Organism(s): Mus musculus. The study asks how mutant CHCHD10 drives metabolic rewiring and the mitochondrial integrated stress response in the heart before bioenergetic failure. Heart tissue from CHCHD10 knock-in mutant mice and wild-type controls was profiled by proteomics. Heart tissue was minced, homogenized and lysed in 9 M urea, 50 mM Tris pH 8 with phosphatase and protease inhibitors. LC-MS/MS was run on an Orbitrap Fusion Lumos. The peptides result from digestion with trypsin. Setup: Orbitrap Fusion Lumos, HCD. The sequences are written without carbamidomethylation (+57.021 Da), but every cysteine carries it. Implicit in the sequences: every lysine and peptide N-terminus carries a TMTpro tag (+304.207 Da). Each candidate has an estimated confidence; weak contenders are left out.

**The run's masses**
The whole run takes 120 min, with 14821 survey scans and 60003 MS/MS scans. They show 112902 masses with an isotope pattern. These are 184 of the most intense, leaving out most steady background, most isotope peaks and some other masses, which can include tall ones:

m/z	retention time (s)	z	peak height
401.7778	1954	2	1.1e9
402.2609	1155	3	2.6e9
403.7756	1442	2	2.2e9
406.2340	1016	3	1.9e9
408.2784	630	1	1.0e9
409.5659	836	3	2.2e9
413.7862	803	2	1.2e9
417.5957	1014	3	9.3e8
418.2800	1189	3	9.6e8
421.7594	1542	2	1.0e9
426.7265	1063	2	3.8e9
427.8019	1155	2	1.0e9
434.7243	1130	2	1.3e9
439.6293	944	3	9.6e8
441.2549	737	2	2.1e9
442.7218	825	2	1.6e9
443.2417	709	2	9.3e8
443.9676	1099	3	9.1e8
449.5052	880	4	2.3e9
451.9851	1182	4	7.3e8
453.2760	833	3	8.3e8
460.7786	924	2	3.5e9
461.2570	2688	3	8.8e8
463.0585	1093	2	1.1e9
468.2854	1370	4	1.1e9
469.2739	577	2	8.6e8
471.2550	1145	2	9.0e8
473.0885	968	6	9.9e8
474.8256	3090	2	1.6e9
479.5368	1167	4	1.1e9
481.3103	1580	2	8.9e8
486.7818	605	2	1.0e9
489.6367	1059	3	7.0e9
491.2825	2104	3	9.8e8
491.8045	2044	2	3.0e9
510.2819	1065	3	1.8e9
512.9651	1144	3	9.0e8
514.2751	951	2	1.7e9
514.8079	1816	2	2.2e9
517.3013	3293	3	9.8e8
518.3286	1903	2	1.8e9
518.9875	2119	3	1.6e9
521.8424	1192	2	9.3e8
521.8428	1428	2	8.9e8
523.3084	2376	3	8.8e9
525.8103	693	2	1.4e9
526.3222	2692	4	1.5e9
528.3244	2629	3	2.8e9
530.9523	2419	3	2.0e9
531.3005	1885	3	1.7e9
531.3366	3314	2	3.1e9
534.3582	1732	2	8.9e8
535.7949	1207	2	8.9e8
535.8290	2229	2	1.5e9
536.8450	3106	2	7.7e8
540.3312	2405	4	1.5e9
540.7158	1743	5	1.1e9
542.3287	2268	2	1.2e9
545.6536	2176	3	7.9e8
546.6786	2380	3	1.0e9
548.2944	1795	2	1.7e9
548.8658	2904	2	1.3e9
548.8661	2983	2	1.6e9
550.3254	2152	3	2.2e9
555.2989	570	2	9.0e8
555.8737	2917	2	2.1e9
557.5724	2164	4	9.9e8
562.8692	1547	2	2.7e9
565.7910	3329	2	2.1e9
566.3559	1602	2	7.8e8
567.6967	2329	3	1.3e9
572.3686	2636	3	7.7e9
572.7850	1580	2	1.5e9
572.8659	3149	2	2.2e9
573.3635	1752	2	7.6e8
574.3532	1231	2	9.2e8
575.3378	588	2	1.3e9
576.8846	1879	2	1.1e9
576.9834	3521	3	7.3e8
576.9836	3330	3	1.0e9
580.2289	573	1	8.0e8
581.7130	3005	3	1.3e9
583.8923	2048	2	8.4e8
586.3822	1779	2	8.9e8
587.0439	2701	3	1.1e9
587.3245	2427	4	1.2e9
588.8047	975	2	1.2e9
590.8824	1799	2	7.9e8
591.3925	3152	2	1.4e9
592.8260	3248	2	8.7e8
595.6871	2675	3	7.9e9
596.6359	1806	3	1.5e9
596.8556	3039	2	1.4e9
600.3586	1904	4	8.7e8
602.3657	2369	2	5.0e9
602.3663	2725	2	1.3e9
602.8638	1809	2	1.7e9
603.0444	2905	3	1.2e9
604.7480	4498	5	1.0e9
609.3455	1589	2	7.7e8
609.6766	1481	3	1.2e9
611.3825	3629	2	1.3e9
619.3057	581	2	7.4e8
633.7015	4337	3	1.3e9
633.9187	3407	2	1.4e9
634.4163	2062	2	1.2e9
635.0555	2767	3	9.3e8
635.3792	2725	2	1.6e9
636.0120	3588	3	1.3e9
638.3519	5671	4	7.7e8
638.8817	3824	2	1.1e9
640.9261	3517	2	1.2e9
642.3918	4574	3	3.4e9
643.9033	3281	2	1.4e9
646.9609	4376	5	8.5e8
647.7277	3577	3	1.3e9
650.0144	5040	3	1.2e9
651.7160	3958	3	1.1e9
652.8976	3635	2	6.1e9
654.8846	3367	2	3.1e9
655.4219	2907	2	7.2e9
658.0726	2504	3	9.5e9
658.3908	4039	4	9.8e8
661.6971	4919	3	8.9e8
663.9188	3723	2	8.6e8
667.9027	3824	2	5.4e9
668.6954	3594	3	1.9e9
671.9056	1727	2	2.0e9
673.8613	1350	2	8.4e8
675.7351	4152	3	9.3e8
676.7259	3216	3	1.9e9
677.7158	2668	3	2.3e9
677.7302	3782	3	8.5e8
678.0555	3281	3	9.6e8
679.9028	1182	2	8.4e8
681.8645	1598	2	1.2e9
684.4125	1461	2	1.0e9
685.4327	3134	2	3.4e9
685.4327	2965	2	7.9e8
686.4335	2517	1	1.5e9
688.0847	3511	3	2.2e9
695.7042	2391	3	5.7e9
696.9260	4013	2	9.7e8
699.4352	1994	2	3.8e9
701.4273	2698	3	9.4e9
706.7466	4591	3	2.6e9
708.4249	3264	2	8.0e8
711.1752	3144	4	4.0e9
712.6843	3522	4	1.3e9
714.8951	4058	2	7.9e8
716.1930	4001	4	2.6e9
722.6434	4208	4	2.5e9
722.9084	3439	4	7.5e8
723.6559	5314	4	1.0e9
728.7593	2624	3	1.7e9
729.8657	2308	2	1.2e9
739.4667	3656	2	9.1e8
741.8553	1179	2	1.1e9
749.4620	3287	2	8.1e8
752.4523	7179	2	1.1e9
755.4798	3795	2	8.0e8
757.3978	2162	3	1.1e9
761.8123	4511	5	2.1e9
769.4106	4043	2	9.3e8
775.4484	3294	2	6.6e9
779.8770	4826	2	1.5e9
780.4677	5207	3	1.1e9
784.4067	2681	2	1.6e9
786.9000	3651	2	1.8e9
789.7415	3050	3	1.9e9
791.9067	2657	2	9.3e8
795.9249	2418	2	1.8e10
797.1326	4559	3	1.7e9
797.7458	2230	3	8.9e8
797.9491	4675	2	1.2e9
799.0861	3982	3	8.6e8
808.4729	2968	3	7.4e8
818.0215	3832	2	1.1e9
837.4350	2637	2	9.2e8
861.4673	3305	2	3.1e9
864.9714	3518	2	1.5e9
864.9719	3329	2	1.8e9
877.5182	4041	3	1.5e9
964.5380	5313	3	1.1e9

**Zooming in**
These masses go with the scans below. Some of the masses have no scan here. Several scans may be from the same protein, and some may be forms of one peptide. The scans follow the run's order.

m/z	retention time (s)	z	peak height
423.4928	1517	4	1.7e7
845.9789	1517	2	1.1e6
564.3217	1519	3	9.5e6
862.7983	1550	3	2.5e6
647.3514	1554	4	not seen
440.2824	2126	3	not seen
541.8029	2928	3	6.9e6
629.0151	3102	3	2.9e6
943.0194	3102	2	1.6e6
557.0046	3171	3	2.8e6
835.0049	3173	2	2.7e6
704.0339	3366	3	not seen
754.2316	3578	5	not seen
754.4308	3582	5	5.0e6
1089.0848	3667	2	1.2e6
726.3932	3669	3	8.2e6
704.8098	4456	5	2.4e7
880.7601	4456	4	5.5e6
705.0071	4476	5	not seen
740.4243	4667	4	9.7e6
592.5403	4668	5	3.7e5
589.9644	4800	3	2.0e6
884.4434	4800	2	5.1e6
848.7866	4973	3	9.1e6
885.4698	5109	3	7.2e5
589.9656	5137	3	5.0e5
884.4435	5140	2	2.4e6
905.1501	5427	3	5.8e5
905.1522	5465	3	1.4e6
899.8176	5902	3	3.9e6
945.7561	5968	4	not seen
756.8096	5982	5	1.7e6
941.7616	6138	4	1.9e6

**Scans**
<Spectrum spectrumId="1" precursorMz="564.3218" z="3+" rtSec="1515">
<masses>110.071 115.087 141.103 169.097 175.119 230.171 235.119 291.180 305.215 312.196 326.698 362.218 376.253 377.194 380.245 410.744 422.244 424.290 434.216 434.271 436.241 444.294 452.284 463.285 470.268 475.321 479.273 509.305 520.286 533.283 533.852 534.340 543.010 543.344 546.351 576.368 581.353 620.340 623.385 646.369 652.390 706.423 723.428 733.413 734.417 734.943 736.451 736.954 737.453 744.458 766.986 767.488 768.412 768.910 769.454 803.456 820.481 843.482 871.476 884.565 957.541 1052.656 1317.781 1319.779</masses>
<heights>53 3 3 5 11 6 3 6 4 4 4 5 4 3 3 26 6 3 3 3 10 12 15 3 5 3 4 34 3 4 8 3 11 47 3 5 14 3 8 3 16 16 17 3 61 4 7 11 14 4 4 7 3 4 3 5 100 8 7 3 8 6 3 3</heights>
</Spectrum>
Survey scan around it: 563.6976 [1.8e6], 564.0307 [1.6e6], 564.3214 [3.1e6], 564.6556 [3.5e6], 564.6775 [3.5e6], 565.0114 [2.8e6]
What it could be:
* FGPQHPAAHGVLR 99%
Protein: NADH dehydrogenase [ubiquinone] iron-sulfur protein 2, mitochondrial (Ndufs2, Q91WD5)
Peak labels: 110.071 imm H, 141.103 int PA-CO, 169.097 int PA, 175.119 y(1), 235.119 int HP, 291.180 y(5)++, 305.215 whole tag, 326.698 y(6)++, 362.218 y(7)++, 377.194 int HPAA, 410.744 y(8)++, 424.290 a(1), 434.216 int QHPA, 436.241 b(5)++, 444.294 y(4), 452.284 b(1), 479.273 y(9)++, 509.305 b(2), 520.286 b(7)++, 533.283 int PAAHGV, 581.353 y(5), 620.340 y(12)++, 652.390 y(6), 706.423 a(4), 723.428 y(7), 734.417 b(4), 803.456 y(8)-NH3, 820.481 y(8), 843.482 a(5), 871.476 b(5), 957.541 y(9)

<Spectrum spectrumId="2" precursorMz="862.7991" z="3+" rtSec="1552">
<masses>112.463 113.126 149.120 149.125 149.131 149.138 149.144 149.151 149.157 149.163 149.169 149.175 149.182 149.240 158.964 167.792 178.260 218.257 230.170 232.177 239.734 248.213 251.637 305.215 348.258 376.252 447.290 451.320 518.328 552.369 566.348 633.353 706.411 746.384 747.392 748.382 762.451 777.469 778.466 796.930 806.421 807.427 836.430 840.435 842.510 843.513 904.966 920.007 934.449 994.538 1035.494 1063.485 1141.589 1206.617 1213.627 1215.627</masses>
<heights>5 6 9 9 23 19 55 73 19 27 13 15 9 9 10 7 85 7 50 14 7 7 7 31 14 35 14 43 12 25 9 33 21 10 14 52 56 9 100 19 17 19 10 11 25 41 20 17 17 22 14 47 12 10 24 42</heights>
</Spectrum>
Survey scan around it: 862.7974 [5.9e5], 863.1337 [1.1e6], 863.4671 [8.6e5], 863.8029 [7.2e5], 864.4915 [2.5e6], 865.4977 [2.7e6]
What it could be:
* AAADDGEEPKSEPETK 99%
Protein: DNA repair nuclease/redox regulator APEX1 (Apex1, P28352)
Peak labels: 305.215 whole tag, 348.258 a(1), 376.252 b(1), 447.290 b(2), 451.320 y(1), 518.328 b(3), 552.369 y(2), 633.353 b(4), 748.382 b(5), 762.451 y(8)++, 778.466 y(4), 796.930 b(10)++, 840.435 b(11)++, 904.966 b(12)++, 920.007 y(11)++, 934.449 b(7), 994.538 y(6), 1035.494 a(8), 1063.485 b(8)

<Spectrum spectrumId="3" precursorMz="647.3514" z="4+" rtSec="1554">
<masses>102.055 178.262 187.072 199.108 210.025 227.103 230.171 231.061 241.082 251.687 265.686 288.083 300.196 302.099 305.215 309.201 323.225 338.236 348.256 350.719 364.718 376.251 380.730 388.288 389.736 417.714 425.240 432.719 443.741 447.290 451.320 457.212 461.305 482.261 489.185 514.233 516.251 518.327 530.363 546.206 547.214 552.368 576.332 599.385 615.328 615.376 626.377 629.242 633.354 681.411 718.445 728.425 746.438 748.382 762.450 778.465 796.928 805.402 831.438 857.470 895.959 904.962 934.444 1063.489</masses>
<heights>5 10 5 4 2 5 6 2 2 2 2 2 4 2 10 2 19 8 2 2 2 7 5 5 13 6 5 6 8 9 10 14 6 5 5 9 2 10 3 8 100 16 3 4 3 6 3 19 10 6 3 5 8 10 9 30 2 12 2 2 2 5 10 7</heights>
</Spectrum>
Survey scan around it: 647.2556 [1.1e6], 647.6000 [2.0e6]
The same neutral mass as scan 2, in a different charge state and at about the same time. Recurring here: scan 2's b(7), b(8), b(10)++, b(12)++, y(1), y(2), y(4) and y(8)++.
What it could be:
* AAADDGEEPKSEPETK 99%
Protein: DNA repair nuclease/redox regulator APEX1 (Apex1, P28352)
Peak labels: 102.055 imm E, 288.083 int DDG, 302.099 int ADD, 305.215 whole tag, 348.256 a(1), 376.251 b(1), 380.730 y(4)-H2O++, 389.736 y(4)++, 447.290 b(2), 451.320 y(1), 518.327 b(3), 552.368 y(2), 633.354 b(4), 681.411 y(3), 746.438 int EPKS, 748.382 b(5), 762.450 y(8)++, 778.465 y(4), 796.928 b(10)++, 805.402 b(6), 831.438 b(11)-H2O++, 895.959 b(12)-H2O++, 904.962 b(12)++, 934.444 b(7), 1063.489 b(8)

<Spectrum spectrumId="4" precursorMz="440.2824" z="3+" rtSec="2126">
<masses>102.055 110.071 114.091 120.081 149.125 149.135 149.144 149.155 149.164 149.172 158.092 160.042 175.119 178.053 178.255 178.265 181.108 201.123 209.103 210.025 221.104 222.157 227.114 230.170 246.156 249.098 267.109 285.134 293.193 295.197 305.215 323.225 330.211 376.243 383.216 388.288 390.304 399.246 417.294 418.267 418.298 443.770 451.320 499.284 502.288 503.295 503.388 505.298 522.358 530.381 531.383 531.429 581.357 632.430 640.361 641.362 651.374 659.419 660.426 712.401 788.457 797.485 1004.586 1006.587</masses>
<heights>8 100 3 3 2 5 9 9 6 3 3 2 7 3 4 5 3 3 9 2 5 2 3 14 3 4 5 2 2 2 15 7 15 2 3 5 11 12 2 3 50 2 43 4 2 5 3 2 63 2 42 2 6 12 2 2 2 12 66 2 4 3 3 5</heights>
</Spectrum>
What it could be:
* LLERTRAR 70%
* anything else 30%
Protein: Anillin (Anln, Q8K298), if the peptide is right
Peak labels: 102.055 imm E, 158.092 y(1)-NH3, 175.119 y(1), 246.156 y(2), 305.215 whole tag, 330.211 y(5)++, 390.304 a(1), 418.298 b(1), 503.388 a(2), 531.383 b(2), 632.430 a(3), 660.426 b(3), 788.457 y(6)

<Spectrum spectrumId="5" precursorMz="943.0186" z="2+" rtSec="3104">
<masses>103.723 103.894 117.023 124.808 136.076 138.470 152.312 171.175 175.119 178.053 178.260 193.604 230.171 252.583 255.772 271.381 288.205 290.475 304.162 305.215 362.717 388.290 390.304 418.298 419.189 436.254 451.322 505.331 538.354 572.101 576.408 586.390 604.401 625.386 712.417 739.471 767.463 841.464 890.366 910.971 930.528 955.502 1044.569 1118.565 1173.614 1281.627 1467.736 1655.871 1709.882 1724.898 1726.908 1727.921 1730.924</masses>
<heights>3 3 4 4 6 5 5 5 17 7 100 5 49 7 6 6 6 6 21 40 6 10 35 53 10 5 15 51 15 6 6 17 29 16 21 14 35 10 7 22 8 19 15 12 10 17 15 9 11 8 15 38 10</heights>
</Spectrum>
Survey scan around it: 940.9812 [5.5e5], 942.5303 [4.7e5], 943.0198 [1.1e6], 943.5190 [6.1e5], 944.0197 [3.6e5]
What it could be:
* ISVYYNESSSK 99%
Protein: Tubulin beta-6 chain (Tubb6, Q922F4)
Peak labels: 136.076 imm Y, 305.215 whole tag, 390.304 a(1), 418.298 b(1), 451.322 y(1), 505.331 b(2), 538.354 y(2), 576.408 a(3), 586.390 b(3)-H2O, 604.401 b(3), 625.386 y(3), 712.417 y(4), 739.471 a(4), 767.463 b(4), 841.464 y(5), 930.528 b(5), 955.502 y(6), 1044.569 b(6), 1118.565 y(7), 1173.614 b(7), 1281.627 y(8), 1467.736 y(10)

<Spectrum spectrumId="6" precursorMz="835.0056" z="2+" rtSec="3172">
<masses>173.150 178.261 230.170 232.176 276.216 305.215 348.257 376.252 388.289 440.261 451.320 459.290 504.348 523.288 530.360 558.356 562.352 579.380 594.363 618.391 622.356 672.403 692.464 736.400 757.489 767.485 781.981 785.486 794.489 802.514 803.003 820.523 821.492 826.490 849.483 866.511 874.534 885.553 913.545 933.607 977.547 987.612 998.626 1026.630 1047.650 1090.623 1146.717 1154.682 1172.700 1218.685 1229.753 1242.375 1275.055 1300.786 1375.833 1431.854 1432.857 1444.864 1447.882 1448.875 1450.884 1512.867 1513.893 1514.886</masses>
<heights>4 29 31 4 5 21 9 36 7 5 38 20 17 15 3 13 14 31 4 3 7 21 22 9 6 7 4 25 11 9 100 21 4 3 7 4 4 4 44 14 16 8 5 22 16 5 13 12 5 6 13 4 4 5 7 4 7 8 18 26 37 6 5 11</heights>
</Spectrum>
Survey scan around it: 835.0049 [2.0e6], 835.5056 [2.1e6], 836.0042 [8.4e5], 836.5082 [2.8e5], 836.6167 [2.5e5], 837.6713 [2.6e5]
What it could be:
* AM(ox)VNLQIQK 99%
Protein: CDGSH iron-sulfur domain-containing protein 1 (Cisd1, Q91WS0)
Peak labels: 305.215 whole tag, 348.257 a(1), 376.252 b(1), 451.320 y(1), 459.290 b(2)-CH4SO, 523.288 b(2), 558.356 b(3)-CH4SO, 562.352 y(2)-NH3, 579.380 y(2), 594.363 a(3), 622.356 b(3), 672.403 b(4)-CH4SO, 692.464 y(3), 736.400 b(4), 785.486 b(5)-CH4SO, 802.514 y(4)-H2O, 803.003 prec-CH4SO++, 820.523 y(4), 821.492 a(5), 826.490 prec-NH3++, 849.483 b(5), 913.545 b(6)-CH4SO, 933.607 y(5), 977.547 b(6), 1026.630 b(7)-CH4SO, 1047.650 y(6), 1090.623 b(7), 1146.717 y(7), 1154.682 b(8)-CH4SO, 1218.685 b(8), 1229.753 y(8)-CH4SO

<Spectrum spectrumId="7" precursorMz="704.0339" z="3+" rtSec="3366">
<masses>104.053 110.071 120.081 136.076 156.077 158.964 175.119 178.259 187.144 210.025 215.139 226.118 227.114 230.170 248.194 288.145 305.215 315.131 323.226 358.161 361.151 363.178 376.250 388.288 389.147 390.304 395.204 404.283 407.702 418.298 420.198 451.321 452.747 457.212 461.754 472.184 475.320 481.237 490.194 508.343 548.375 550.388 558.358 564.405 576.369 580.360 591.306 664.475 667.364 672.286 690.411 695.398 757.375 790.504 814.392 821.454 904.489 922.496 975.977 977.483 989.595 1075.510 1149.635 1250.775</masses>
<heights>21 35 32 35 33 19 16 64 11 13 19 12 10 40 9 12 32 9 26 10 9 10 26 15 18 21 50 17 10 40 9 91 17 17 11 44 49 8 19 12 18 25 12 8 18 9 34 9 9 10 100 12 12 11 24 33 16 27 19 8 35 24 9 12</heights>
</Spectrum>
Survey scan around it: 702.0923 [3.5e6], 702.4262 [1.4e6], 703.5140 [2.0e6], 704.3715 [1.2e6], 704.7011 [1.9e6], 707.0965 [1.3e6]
What it could be:
* AVTNMTLNFGPQHPAAH 99%
Protein: NADH dehydrogenase [ubiquinone] iron-sulfur protein 2, mitochondrial (Ndufs2, Q91WD5)
Peak labels: 104.053 imm M, 110.071 imm H, 120.081 imm F, 156.077 y(1), 227.114 y(2), 305.215 whole tag, 363.178 int PQH, 376.250 b(1), 395.204 y(4), 407.702 y(8)++, 420.198 int GPQH, 475.320 b(2), 481.237 y(9)++, 548.375 a(3), 558.358 b(3)-H2O, 576.369 b(3), 690.411 b(4), 757.375 y(7), 814.392 y(8), 821.454 b(5), 904.489 b(6)-H2O, 922.496 b(6), 1075.510 y(10), 1149.635 b(8)

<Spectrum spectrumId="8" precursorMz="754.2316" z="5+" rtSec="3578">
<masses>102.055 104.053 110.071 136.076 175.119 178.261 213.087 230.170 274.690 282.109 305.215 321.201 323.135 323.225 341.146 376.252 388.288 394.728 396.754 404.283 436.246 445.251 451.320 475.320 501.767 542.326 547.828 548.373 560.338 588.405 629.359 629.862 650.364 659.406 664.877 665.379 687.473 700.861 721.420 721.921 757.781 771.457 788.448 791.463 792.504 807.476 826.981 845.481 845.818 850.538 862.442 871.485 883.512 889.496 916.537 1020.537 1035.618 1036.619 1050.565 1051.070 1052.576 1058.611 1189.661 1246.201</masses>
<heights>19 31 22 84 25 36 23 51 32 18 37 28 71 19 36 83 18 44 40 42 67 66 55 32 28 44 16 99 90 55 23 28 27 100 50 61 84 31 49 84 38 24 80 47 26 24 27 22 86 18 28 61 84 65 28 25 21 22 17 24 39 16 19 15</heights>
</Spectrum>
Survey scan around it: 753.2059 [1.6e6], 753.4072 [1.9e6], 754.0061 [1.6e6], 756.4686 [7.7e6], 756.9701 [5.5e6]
What it could be:
* APSVETMVLYTGEKPSEKDQGKR 99%
Protein: Large ribosomal subunit protein bL32m (Mrpl32, Q9DCI9)
Peak labels: 102.055 imm E, 104.053 imm M, 136.076 imm Y, 175.119 y(1), 305.215 whole tag, 376.252 b(1), 396.754 y(4)++, 445.251 int TMVL, 542.326 b(3)-H2O, 560.338 b(3), 659.406 b(4), 757.781 y(12)+++, 788.448 b(5), 791.463 y(13)+++, 792.504 y(4), 826.981 y(9)++, 845.818 y(14)+++, 871.485 b(6)-H2O, 883.512 y(15)+++, 889.496 b(6), 916.537 y(16)+++, 1020.537 b(7)

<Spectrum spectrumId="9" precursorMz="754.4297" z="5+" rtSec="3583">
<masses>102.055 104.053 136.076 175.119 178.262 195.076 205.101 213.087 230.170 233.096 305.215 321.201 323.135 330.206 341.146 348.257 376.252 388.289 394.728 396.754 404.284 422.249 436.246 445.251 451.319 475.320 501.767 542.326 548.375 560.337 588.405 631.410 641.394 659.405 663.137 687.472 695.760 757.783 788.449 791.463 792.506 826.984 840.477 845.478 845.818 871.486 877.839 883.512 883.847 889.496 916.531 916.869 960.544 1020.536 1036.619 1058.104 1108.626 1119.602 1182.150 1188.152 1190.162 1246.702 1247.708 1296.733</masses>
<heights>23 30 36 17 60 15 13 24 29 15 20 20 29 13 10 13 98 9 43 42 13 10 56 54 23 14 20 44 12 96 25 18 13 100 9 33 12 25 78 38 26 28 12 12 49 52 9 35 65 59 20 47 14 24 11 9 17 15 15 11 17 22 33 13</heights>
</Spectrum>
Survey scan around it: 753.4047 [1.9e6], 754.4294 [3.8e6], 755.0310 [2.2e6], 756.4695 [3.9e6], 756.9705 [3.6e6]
What it could be:
* APSVETMVLYTGEKPSEKDQGKR as its M+1 isotope 99%
Protein: Large ribosomal subunit protein bL32m (Mrpl32, Q9DCI9)
Peak labels: 102.055 imm E, 104.053 imm M, 136.076 imm Y, 175.119 y(1), 205.101 int TM-CO, 233.096 int TM, 305.215 whole tag, 348.257 a(1), 376.252 b(1), 396.754 y(4)++, 445.251 int TMVL, 542.326 b(3)-H2O, 560.337 b(3), 631.410 a(4), 641.394 b(4)-H2O, 659.405 b(4), 695.760 y(10)+++, 757.783 y(12)+++, 788.449 b(5), 791.463 y(13)+++, 792.506 y(4), 826.984 y(9)++, 845.818 y(14)+++, 871.486 b(6)-H2O, 883.512 y(15)+++, 883.847 y(15)+++ isotope, 889.496 b(6), 916.531 y(16)+++, 916.869 y(16)+++ isotope, 1020.536 b(7), 1119.602 b(8)

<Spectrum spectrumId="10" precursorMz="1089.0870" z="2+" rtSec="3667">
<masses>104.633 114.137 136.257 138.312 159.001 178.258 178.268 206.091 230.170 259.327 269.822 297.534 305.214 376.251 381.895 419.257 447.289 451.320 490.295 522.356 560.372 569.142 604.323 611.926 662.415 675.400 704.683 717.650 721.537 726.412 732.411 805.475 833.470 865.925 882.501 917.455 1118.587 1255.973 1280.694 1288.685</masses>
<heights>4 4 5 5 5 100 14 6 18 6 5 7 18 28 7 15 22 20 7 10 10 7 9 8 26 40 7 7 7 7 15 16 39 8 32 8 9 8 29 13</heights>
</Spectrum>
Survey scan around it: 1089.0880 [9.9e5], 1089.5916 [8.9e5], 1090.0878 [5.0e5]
What it could be:
* AALDGTPGMIGYGM(ox)AK 99%
Protein: Dihydropteridine reductase (Qdpr, Q8BVI4)
Peak labels: 305.214 whole tag, 376.251 b(1), 447.289 b(2), 451.320 y(1), 522.356 y(2), 560.372 b(3), 662.415 y(4)-CH4SO, 675.400 b(4), 726.412 y(4), 732.411 b(5), 805.475 a(6), 833.470 b(6), 882.501 y(6)-CH4SO, 1118.587 b(9), 1280.694 y(10)-CH4SO, 1288.685 b(11)

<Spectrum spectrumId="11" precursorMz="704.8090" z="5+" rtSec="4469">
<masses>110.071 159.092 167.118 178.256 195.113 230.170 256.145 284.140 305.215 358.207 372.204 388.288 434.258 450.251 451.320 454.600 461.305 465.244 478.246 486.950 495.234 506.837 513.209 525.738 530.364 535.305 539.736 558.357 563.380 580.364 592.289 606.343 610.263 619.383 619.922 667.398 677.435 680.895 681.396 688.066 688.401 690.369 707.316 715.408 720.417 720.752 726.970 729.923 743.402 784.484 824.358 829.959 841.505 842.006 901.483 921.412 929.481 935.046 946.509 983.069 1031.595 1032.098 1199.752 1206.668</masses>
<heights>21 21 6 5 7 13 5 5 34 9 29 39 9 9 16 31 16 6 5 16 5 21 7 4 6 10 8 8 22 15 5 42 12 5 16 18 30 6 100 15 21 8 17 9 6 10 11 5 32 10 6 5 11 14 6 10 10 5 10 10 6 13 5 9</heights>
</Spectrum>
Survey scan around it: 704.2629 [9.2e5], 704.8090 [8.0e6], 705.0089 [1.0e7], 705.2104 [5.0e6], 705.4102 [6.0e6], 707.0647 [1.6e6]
What it could be:
* ETAHWKPPPWNDVDILKEK 99%
Protein: NADH dehydrogenase [ubiquinone] iron-sulfur protein 2, mitochondrial (Ndufs2, Q91WD5)
Peak labels: 110.071 imm H, 159.092 imm W, 167.118 int PP-CO, 195.113 int PP, 256.145 int PW-CO, 284.140 int PW, 305.215 whole tag, 372.204 b(4)++, 434.258 b(1), 451.320 y(1), 454.600 b(6)+++, 465.244 b(5)++, 478.246 int PPPW, 486.950 b(7)+++, 495.234 int PPWN, 506.837 y(3)++, 513.209 int PWND, 530.364 int KP, 535.305 b(2), 563.380 y(4)++, 580.364 y(2), 592.289 int PPPWN, 606.343 b(3), 610.263 int PPWND, 619.922 y(5)++, 677.435 y(6)++, 681.396 b(6)++, 688.066 y(12)+++, 688.401 y(12)+++ isotope, 707.316 int PPPWND, 715.408 a(4), 720.417 y(13)+++, 720.752 y(13)+++ isotope, 726.970 y(7)++, 729.923 b(7)++, 743.402 b(4), 784.484 y(8)++, 841.505 y(9)++, 842.006 y(9)++ isotope, 901.483 a(5), 929.481 b(5), 983.069 y(11)++, 1031.595 y(12)++, 1032.098 y(12)++ isotope

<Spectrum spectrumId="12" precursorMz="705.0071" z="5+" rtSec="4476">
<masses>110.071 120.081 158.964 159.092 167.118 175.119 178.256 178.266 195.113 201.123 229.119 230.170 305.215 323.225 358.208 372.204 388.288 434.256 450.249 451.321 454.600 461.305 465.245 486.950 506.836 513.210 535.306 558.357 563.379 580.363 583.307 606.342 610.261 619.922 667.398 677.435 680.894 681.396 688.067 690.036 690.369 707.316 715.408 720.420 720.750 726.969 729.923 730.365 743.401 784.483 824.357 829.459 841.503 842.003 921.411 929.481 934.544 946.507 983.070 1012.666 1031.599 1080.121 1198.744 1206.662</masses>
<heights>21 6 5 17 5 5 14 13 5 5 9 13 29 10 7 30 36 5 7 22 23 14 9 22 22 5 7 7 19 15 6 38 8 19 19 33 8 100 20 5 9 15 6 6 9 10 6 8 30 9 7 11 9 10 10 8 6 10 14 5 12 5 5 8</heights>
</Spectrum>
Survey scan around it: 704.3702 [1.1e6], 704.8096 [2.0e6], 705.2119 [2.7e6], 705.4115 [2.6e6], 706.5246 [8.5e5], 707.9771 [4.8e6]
What it could be:
* ETAHWKPPPWNDVDILKEK as its M+1 isotope 99%
Protein: NADH dehydrogenase [ubiquinone] iron-sulfur protein 2, mitochondrial (Ndufs2, Q91WD5)
Peak labels: 110.071 imm H, 159.092 imm W, 167.118 int PP-CO, 195.113 int PP, 201.123 int DI-CO, 229.119 int DI, 305.215 whole tag, 372.204 b(4)++, 434.256 b(1), 451.321 y(1), 454.600 b(6)+++, 465.245 b(5)++, 486.950 b(7)+++, 506.836 y(3)++, 513.210 int PWND, 535.306 b(2), 563.379 y(4)++, 580.363 y(2), 606.342 b(3), 610.261 int PPWND, 619.922 y(5)++, 677.435 y(6)++, 681.396 b(6)++, 688.067 y(12)+++, 690.036 b(12)+++, 690.369 b(12)+++ isotope, 707.316 int PPPWND, 715.408 a(4), 720.420 y(13)+++, 720.750 y(13)+++ isotope, 726.969 y(7)++, 729.923 b(7)++, 743.401 b(4), 784.483 y(8)++, 841.503 y(9)++, 842.003 y(9)++ isotope, 929.481 b(5), 934.544 y(10)++, 983.070 y(11)++, 1012.666 y(3), 1031.599 y(12)++, 1080.121 y(13)++

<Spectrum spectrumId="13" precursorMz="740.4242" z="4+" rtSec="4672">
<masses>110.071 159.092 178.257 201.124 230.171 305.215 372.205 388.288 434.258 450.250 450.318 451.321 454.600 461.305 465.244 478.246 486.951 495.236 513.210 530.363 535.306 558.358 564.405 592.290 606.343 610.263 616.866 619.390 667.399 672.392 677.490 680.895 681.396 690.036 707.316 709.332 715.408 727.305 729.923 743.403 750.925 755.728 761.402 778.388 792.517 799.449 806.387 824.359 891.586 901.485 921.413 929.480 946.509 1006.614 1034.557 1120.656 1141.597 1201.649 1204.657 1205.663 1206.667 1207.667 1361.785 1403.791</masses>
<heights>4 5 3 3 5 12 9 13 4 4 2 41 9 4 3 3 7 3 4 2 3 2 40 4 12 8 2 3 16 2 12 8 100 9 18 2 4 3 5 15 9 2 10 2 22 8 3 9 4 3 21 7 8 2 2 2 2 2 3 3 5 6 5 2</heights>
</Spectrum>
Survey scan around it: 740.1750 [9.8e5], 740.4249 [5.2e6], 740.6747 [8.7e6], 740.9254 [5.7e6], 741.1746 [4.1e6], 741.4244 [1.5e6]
Compared with scan 11, this peptide measures about 561.34 Da lighter. Recurring here: that scan's b(4)++, b(5), b(5)++, b(6)++, b(6)+++, b(7)++, b(7)+++ and y(1). Moved by the same mass, divided by the ion's charge: scan 11's y(12)++ to 750.925 (y(10)++ here).
What it could be:
* ETAHWKPPPWNDVDILK 99%
Protein: NADH dehydrogenase [ubiquinone] iron-sulfur protein 2, mitochondrial (Ndufs2, Q91WD5)
Peak labels: 110.071 imm H, 159.092 imm W, 305.215 whole tag, 372.205 b(4)++, 434.258 b(1), 451.321 y(1), 454.600 b(6)+++, 465.244 b(5)++, 478.246 int PPPW, 486.951 b(7)+++, 495.236 int PPWN, 513.210 int PWND, 530.363 int KP, 535.306 b(2), 564.405 y(2), 592.290 int PPPWN, 606.343 b(3), 610.263 int PPWND, 619.390 int WK, 672.392 b(6)-H2O++, 677.490 y(3), 681.396 b(6)++, 690.036 b(12)+++, 707.316 int PPPWND, 709.332 int PPWNDV, 715.408 a(4), 727.305 int PWNDVD, 729.923 b(7)++, 743.403 b(4), 750.925 y(10)++, 761.402 b(14)+++, 792.517 y(4), 799.449 y(11)++, 891.586 y(5), 901.485 a(5), 929.480 b(5), 1006.614 y(6), 1034.557 b(12)++, 1120.656 y(7), 1141.597 b(14)++, 1361.785 b(6), 1403.791 y(9)

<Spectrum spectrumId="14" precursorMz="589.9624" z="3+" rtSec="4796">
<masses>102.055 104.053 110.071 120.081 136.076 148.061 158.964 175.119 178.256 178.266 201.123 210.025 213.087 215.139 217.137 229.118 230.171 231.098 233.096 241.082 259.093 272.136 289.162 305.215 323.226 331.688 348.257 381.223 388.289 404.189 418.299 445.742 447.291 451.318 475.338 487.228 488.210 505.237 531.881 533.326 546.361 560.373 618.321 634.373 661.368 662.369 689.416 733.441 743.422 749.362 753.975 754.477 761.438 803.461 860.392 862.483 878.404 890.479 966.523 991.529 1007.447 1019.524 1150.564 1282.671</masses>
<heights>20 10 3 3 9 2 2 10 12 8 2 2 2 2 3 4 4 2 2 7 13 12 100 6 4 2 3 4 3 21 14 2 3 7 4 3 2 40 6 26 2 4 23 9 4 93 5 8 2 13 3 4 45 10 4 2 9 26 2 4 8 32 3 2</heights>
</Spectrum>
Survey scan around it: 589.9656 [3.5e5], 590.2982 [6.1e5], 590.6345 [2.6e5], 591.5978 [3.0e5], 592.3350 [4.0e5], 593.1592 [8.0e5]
What it could be:
* IDEVEEMLTN(deam)NR 99%
Protein: NADH dehydrogenase [ubiquinone] iron-sulfur protein 2, mitochondrial (Ndufs2, Q91WD5)
Peak labels: 102.055 imm E, 104.053 imm M, 175.119 y(1), 201.123 int EV-CO, 215.139 int LT, 229.118 int EV, 231.098 int EE-CO, 241.082 int EE-H2O, 259.093 int EE, 272.136 y(2)-NH3, 289.162 y(2), 305.215 whole tag, 404.189 y(3), 418.299 b(1), 487.228 y(4)-H2O, 488.210 y(4)-NH3, 505.237 y(4), 533.326 b(2), 618.321 y(5), 634.373 a(3), 662.369 b(3), 733.441 a(4), 743.422 b(4)-H2O, 749.362 y(6), 761.438 b(4), 860.392 y(7)-H2O, 862.483 a(5), 878.404 y(7), 890.479 b(5), 991.529 a(6), 1007.447 y(8), 1019.524 b(6), 1150.564 b(7)

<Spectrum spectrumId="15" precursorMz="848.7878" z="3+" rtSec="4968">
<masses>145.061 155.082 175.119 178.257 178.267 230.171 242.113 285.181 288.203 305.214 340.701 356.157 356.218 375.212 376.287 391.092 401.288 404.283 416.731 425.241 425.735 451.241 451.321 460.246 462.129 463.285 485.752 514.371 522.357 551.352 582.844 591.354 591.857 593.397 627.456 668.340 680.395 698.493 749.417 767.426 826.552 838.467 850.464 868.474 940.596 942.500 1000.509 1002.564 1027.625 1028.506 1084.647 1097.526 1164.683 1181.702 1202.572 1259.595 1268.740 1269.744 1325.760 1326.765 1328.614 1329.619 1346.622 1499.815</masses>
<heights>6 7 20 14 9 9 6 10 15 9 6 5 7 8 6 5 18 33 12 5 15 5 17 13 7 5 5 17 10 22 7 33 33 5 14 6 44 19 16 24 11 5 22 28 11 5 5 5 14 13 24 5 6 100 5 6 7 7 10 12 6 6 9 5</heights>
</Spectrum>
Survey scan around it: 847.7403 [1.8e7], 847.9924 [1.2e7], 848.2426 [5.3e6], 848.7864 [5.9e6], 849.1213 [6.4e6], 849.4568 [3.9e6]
What it could be: no peptide assigned

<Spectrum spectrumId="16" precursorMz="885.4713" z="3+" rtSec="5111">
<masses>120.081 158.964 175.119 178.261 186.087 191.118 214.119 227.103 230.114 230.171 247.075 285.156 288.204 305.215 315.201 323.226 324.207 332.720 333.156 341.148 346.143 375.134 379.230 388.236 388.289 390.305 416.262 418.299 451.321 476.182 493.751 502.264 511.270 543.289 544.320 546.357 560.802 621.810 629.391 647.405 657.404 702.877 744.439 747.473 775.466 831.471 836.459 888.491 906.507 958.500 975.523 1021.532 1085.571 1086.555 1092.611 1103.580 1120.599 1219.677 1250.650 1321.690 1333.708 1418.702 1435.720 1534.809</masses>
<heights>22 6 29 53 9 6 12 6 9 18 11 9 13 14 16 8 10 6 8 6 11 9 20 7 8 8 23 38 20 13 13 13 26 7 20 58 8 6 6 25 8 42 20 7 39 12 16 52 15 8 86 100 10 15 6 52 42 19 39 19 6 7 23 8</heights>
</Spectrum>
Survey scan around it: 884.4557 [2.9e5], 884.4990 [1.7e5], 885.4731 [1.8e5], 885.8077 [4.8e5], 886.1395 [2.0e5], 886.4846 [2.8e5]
What it could be:
* IQTQMDVVNAFQSGSSIQGALR 99%
Protein: ATPase, Ca++ transporting, plasma membrane 1 (Atp2b1, A0A1W2P772)
Peak labels: 120.081 imm F, 175.119 y(1), 186.087 int NA, 214.119 int VN, 230.114 int QT, 247.075 int MD, 285.156 int VNA, 288.204 y(2), 305.215 whole tag, 333.156 int NAF, 346.143 int MDV, 375.134 int QMD, 390.305 a(1), 416.262 y(4), 418.299 b(1), 476.182 int TQMD, 543.289 y(11)-H2O++, 544.320 y(5), 546.357 b(2), 629.391 b(3)-H2O, 647.405 b(3), 657.404 y(6), 744.439 y(7), 747.473 a(4), 775.466 b(4), 831.471 y(8), 888.491 y(9), 906.507 b(5), 958.500 y(10)-NH3, 975.523 y(10), 1021.532 b(6), 1085.571 y(11)-H2O, 1086.555 y(11)-NH3, 1092.611 a(7), 1103.580 y(11), 1120.599 b(7), 1219.677 b(8), 1250.650 y(12), 1321.690 y(13), 1333.708 b(9), 1418.702 y(14)-NH3, 1435.720 y(14), 1534.809 y(15)

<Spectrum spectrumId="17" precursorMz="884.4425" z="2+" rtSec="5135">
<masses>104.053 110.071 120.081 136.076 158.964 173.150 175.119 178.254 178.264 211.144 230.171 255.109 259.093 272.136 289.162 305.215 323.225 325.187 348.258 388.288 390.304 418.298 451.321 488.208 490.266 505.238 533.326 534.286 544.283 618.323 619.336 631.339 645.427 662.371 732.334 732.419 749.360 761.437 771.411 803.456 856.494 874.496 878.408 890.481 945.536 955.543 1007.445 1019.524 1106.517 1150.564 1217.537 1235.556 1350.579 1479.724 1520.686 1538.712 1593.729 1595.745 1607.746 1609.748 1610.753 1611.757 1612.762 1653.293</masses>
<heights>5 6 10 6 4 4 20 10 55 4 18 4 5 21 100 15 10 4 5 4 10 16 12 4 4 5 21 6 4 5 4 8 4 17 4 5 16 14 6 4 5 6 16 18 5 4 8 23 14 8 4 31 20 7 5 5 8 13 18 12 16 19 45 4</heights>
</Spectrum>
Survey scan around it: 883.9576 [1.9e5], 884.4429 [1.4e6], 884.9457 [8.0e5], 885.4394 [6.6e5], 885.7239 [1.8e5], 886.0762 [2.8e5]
Same neutral mass as scan 14, in a different charge state, but 6 min later. Shared peaks include scan 14's b(7), y(1), y(2), y(4), y(5), y(6), y(7) and y(8).
What it could be:
* IDEVEEMLTN(deam)NR 99%
Protein: NADH dehydrogenase [ubiquinone] iron-sulfur protein 2, mitochondrial (Ndufs2, Q91WD5)
Peak labels: 104.053 imm M, 175.119 y(1), 259.093 int EE, 272.136 y(2)-NH3, 289.162 y(2), 305.215 whole tag, 390.304 a(1), 418.298 b(1), 488.208 y(4)-NH3, 505.238 y(4), 533.326 b(2), 618.323 y(5), 662.371 b(3), 732.334 y(6)-NH3, 749.360 y(6), 761.437 b(4), 878.408 y(7), 890.481 b(5), 1007.445 y(8), 1019.524 b(6), 1106.517 y(9), 1150.564 b(7), 1217.537 y(10)-H2O, 1235.556 y(10), 1350.579 y(11), 1479.724 b(10)

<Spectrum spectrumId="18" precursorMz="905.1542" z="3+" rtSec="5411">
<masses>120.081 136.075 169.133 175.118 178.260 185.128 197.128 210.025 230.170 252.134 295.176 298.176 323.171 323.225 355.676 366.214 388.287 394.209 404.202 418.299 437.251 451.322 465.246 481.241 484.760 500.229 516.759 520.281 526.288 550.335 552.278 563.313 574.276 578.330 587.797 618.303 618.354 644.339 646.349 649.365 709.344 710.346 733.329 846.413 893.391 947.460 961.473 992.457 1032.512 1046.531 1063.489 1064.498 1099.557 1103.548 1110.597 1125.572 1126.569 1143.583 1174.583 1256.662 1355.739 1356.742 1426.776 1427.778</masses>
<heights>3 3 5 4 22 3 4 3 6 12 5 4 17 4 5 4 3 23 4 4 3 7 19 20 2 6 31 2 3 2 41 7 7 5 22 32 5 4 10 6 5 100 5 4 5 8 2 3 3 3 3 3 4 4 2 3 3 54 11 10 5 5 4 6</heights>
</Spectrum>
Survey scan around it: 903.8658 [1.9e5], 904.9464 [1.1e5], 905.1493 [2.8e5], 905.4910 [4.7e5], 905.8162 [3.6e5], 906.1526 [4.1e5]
What it could be:
* NSGM(ox)PPGAAAIAVLPVTLDTPMNR 99%
Protein: Dihydropteridine reductase (Qdpr, Q8BVI4)
Peak labels: 169.133 int PV-CO, 175.118 y(1), 185.128 int AI, 197.128 int PV, 252.134 int PPG, 298.176 int PVT, 323.171 int PPGA, 394.209 int PPGAA, 465.246 int PPGAAA, 500.229 y(4)-NH3, 526.288 int PVTLD, 563.313 b(3), 618.303 y(5), 646.349 b(4)-CH4SO, 710.346 b(4), 733.329 y(6), 846.413 y(7), 947.460 y(8), 961.473 b(7), 1032.512 b(8), 1046.531 y(9), 1103.548 b(9), 1125.572 y(10)-H2O, 1126.569 y(10)-H2O isotope, 1143.583 y(10), 1174.583 b(10), 1256.662 y(11), 1355.739 y(12), 1356.742 y(12) isotope, 1426.776 y(13), 1427.778 y(13) isotope

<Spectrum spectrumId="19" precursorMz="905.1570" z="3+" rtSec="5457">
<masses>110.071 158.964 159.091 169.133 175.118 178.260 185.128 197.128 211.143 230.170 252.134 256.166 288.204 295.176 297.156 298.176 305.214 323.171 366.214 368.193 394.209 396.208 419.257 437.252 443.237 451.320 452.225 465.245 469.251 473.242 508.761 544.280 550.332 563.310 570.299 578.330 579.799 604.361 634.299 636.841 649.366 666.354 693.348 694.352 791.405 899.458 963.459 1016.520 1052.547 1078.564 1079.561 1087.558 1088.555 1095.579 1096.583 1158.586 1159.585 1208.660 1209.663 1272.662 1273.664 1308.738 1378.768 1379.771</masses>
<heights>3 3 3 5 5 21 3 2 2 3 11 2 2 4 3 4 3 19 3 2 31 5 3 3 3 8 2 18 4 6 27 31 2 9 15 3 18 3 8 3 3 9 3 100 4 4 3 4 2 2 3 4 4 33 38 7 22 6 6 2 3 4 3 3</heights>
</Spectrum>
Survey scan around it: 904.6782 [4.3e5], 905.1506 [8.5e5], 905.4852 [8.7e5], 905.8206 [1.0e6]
What it could be:
* NSGMPPGAAAIAVLPVTLDTPM(ox)NR 90%
Protein: Dihydropteridine reductase (Qdpr, Q8BVI4)
Peak labels: 175.118 y(1), 252.134 int PPG, 256.166 int AAI, 297.156 int PGAA, 298.176 int PVT, 305.214 whole tag, 323.171 int PPGA, 368.193 int PGAAA, 394.209 int PPGAA, 419.257 b(1), 465.245 int PPGAAA, 469.251 y(4)-CH4SO, 563.310 b(3), 570.299 y(5)-CH4SO, 634.299 y(5), 636.841 y(11)++, 666.354 a(4), 694.352 b(4), 791.405 b(5), 899.458 prec-NH3+++, 963.459 y(8), 1016.520 b(8), 1087.558 b(9), 1088.555 b(9) isotope, 1095.579 y(22)-H2O++, 1158.586 b(10), 1159.585 y(10), 1208.660 y(11)-CH4SO, 1209.663 y(11)-CH4SO isotope, 1272.662 y(11), 1273.664 y(11) isotope, 1378.768 y(13)-CH4SO, 1379.771 y(13)-CH4SO isotope

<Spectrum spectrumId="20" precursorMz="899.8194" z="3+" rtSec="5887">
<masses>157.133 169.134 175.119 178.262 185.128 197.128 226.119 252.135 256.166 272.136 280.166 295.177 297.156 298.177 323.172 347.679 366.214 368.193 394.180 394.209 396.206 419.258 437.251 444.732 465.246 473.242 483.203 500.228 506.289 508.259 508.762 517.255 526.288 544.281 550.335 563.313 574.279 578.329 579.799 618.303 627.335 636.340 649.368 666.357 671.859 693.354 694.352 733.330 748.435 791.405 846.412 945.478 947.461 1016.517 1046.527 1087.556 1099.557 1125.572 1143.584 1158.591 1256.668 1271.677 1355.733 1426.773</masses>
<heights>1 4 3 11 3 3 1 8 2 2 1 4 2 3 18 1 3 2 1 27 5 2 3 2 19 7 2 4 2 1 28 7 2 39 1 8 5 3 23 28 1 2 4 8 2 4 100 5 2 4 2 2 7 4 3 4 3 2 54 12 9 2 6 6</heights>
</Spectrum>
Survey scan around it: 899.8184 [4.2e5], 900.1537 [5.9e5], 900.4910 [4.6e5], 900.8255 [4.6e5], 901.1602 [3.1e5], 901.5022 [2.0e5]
Compared with scan 18, this peptide measures about 16.00 Da lighter. Shared peaks include that scan's y(6), y(7), y(8), y(9), y(10), y(11), y(12) and y(13). Moved by the same mass: that scan's b(4) to 694.352, b(7) to 945.478, b(8) to 1016.517, b(9) to 1087.556, b(10) to 1158.591.
What it could be:
* NSGMPPGAAAIAVLPVTLDTPMNR 99%
Protein: Dihydropteridine reductase (Qdpr, Q8BVI4)
Peak labels: 157.133 int AI-CO, 169.134 int PV-CO, 175.119 y(1), 185.128 int AI, 197.128 int PV, 226.119 int PGA, 252.135 int PPG, 256.166 int AAI, 272.136 y(2)-NH3, 280.166 int PVT-H2O, 297.156 int PGAA, 298.177 int PVT, 323.172 int PPGA, 368.193 int PGAAA, 394.209 int PPGAA, 419.258 b(1), 465.246 int PPGAAA, 500.228 y(4)-NH3, 506.289 b(2), 517.255 y(4), 526.288 int PVTLD, 563.313 b(3), 618.303 y(5), 627.335 int PVTLDT, 666.357 a(4), 694.352 b(4), 733.330 y(6), 791.405 b(5), 846.412 y(7), 945.478 b(7), 947.461 y(8), 1016.517 b(8), 1046.527 y(9), 1087.556 b(9), 1125.572 y(10)-H2O, 1143.584 y(10), 1158.591 b(10), 1256.668 y(11), 1271.677 b(11), 1355.733 y(12), 1426.773 y(13)

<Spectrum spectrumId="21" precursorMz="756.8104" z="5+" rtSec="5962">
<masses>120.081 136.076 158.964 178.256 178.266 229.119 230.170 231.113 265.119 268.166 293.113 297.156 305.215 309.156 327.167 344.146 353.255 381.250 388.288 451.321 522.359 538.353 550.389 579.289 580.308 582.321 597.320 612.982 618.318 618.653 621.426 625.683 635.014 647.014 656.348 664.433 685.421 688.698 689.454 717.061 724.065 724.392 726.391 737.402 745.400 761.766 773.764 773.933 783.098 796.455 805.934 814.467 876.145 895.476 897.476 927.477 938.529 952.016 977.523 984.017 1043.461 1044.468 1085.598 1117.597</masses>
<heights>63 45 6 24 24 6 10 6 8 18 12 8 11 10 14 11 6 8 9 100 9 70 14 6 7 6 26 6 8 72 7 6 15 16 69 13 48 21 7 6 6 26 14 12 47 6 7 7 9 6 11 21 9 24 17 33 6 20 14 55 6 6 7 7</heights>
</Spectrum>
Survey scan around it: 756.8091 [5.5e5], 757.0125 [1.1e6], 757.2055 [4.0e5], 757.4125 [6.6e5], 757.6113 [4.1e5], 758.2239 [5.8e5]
What it could be:
* M(ox)HAAYIRPGGVHQDLPLGLLDDIYEFSK 99%
Protein: NADH dehydrogenase [ubiquinone] iron-sulfur protein 2, mitochondrial (Ndufs2, Q91WD5)
Peak labels: 120.081 imm F, 136.076 imm Y, 229.119 int DL, 265.119 int YE-CO, 268.166 int PLG, 293.113 int YE, 305.215 whole tag, 344.146 int LDD, 381.250 int LPLG, 451.321 y(1), 538.353 y(2), 580.308 b(13)+++, 582.321 b(7)++, 618.653 b(14)+++, 656.348 b(15)+++, 685.421 y(3), 688.698 b(16)+++, 726.391 b(17)+++, 737.402 b(11)++, 745.400 b(18)+++, 783.098 b(19)+++, 796.455 y(4)-H2O, 805.934 b(12)++, 814.467 y(4), 897.476 b(22)+++, 927.477 b(14)++, 977.523 y(5), 984.017 b(15)++, 1117.597 b(18)++

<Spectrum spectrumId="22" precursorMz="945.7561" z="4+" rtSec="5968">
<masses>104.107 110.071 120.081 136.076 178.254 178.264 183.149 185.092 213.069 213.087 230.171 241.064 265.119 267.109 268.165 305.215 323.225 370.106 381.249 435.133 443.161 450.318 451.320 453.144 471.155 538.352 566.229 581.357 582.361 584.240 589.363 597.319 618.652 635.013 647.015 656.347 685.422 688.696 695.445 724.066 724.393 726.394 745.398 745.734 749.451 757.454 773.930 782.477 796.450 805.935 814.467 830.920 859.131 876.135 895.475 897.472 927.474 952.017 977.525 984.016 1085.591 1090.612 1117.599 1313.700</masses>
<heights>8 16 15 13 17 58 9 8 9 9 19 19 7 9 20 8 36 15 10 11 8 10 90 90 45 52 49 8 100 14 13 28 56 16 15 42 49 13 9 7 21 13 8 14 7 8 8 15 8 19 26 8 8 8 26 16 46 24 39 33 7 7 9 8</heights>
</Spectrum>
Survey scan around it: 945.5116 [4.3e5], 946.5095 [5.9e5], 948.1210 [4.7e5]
The same neutral mass as scan 21, at another charge and at about the same time. Recurring here: that scan's b(18)++, b(18)+++, b(22)+++, y(1), y(2), y(3), y(4) and y(5).
What it could be:
* M(ox)HAAYIRPGGVHQDLPLGLLDDIYEFSK 90%
Protein: NADH dehydrogenase [ubiquinone] iron-sulfur protein 2, mitochondrial (Ndufs2, Q91WD5)
Peak labels: 110.071 imm H, 120.081 imm F, 136.076 imm Y, 268.165 int PLG, 305.215 whole tag, 381.249 int LPLG, 451.320 y(1), 538.352 y(2), 618.652 b(14)+++, 656.347 b(15)+++, 685.422 y(3), 688.696 b(16)+++, 726.394 b(17)+++, 745.398 b(18)+++, 745.734 b(18)+++ isotope, 773.930 y(10)++, 796.450 y(4)-H2O, 805.935 b(12)++, 814.467 y(4), 859.131 b(21)+++, 897.472 b(22)+++, 927.474 b(14)++, 977.525 y(5), 984.016 b(15)++, 1085.591 y(16)++, 1090.612 y(6), 1117.599 b(18)++

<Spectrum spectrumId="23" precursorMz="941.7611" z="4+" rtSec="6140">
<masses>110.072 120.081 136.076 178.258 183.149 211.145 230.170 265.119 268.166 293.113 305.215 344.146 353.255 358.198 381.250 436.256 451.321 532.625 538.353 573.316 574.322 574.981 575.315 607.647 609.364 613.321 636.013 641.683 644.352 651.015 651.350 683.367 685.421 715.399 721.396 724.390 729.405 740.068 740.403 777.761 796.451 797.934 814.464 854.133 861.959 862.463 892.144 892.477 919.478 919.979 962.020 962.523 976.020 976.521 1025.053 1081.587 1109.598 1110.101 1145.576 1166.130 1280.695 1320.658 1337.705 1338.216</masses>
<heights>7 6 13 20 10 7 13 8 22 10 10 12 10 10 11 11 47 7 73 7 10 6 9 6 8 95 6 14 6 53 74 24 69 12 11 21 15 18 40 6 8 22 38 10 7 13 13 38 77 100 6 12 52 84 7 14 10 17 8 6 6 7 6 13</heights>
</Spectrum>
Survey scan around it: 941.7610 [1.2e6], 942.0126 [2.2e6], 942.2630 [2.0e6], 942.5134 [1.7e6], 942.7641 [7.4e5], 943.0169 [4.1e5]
Compared with scan 22, the neutral mass is about 15.98 Da lighter. Shared peaks include scan 22's y(1), y(2), y(3) and y(4). Moved by the same mass, divided by the ion's charge: scan 22's b(12)++ to 797.934, b(14)++ to 919.478, b(14)+++ to 613.321, b(15)++ to 976.020, b(15)+++ to 651.015.
What it could be:
* MHAAYIRPGGVHQDLPLGLLDDIYEFSK 99%
Protein: NADH dehydrogenase [ubiquinone] iron-sulfur protein 2, mitochondrial (Ndufs2, Q91WD5)
Peak labels: 110.072 imm H, 120.081 imm F, 136.076 imm Y, 183.149 int LP-CO, 211.145 int LP, 265.119 int YE-CO, 268.166 int PLG, 293.113 int YE, 305.215 whole tag, 344.146 int LDD, 358.198 b(4)++, 381.250 int LPLG, 436.256 b(1), 451.321 y(1), 538.353 y(2), 573.316 b(2), 574.322 b(7)++, 574.981 b(13)+++, 575.315 b(13)+++ isotope, 609.364 int PLGLLD, 613.321 b(14)+++, 644.352 b(3), 651.015 b(15)+++, 651.350 b(15)+++ isotope, 683.367 b(16)+++, 685.421 y(3), 729.405 b(11)++, 740.068 b(18)+++, 740.403 b(18)+++ isotope, 777.761 b(19)+++, 796.451 y(4)-H2O, 797.934 b(12)++, 814.464 y(4), 861.959 b(13)++, 862.463 b(13)++ isotope, 892.144 b(22)+++, 892.477 b(22)+++ isotope, 919.478 b(14)++, 919.979 b(14)++ isotope, 976.020 b(15)++, 976.521 b(15)++ isotope, 1109.598 b(18)++, 1110.101 b(18)++ isotope, 1166.130 b(19)++, 1320.658 y(8), 1337.705 b(22)++, 1338.216 b(22)++ isotope

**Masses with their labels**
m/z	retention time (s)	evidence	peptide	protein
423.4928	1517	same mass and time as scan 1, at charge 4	FGPQHPAAHGVLR	Ndufs2
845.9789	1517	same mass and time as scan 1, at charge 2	FGPQHPAAHGVLR	Ndufs2
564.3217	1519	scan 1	FGPQHPAAHGVLR	Ndufs2
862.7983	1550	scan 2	AAADDGEEPKSEPETK	Apex1
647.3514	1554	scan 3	AAADDGEEPKSEPETK	Apex1
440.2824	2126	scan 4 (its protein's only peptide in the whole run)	LLERTRAR (uncertain)	Anln, if the peptide is right (rests on one peptide)
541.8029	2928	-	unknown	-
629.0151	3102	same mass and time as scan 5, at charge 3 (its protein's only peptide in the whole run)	ISVYYNESSSK	Tubb6 (rests on one peptide)
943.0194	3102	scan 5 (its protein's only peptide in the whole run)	ISVYYNESSSK	Tubb6 (rests on one peptide)
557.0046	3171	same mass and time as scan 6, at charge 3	AM(ox)VNLQIQK	Cisd1
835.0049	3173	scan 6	AM(ox)VNLQIQK	Cisd1
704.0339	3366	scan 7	AVTNMTLNFGPQHPAAH	Ndufs2
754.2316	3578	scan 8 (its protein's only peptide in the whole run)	APSVETMVLYTGEKPSEKDQGKR	Mrpl32 (rests on one peptide)
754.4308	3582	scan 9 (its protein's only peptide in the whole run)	APSVETMVLYTGEKPSEKDQGKR as its M+1 isotope	Mrpl32 (rests on one peptide)
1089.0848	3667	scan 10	AALDGTPGMIGYGM(ox)AK	Qdpr
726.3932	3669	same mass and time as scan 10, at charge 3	AALDGTPGMIGYGM(ox)AK	Qdpr
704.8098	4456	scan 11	ETAHWKPPPWNDVDILKEK	Ndufs2
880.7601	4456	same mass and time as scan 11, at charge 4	ETAHWKPPPWNDVDILKEK	Ndufs2
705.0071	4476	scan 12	ETAHWKPPPWNDVDILKEK as its M+1 isotope	Ndufs2
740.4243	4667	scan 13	ETAHWKPPPWNDVDILK	Ndufs2
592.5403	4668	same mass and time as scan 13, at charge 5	ETAHWKPPPWNDVDILK	Ndufs2
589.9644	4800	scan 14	IDEVEEMLTN(deam)NR	Ndufs2
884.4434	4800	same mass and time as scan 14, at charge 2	IDEVEEMLTN(deam)NR	Ndufs2
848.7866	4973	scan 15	unknown	-
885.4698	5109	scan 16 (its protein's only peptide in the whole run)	IQTQMDVVNAFQSGSSIQGALR	Atp2b1 (rests on one peptide)
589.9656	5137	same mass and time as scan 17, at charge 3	IDEVEEMLTN(deam)NR	Ndufs2
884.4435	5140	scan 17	IDEVEEMLTN(deam)NR	Ndufs2
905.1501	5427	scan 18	NSGM(ox)PPGAAAIAVLPVTLDTPMNR	Qdpr
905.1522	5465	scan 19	NSGMPPGAAAIAVLPVTLDTPM(ox)NR	Qdpr
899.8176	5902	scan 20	NSGMPPGAAAIAVLPVTLDTPMNR	Qdpr
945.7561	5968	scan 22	M(ox)HAAYIRPGGVHQDLPLGLLDDIYEFSK	Ndufs2
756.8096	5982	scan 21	M(ox)HAAYIRPGGVHQDLPLGLLDDIYEFSK	Ndufs2
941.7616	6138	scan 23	MHAAYIRPGGVHQDLPLGLLDDIYEFSK	Ndufs2

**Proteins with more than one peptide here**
- Scans 1, 7, 11, 12, 13, 14, 17, 21, 22 and 23: 6 peptides of NADH dehydrogenase [ubiquinone] iron-sulfur protein 2, mitochondrial (Ndufs2, Q91WD5). These scans cover residues 57-96, 222-249 and 255-266 of its 463 residues.
- Scans 10, 18, 19 and 20: 2 peptides of Dihydropteridine reductase (Qdpr, Q8BVI4). These scans cover residues 136-151 and 165-188 of its 241 residues.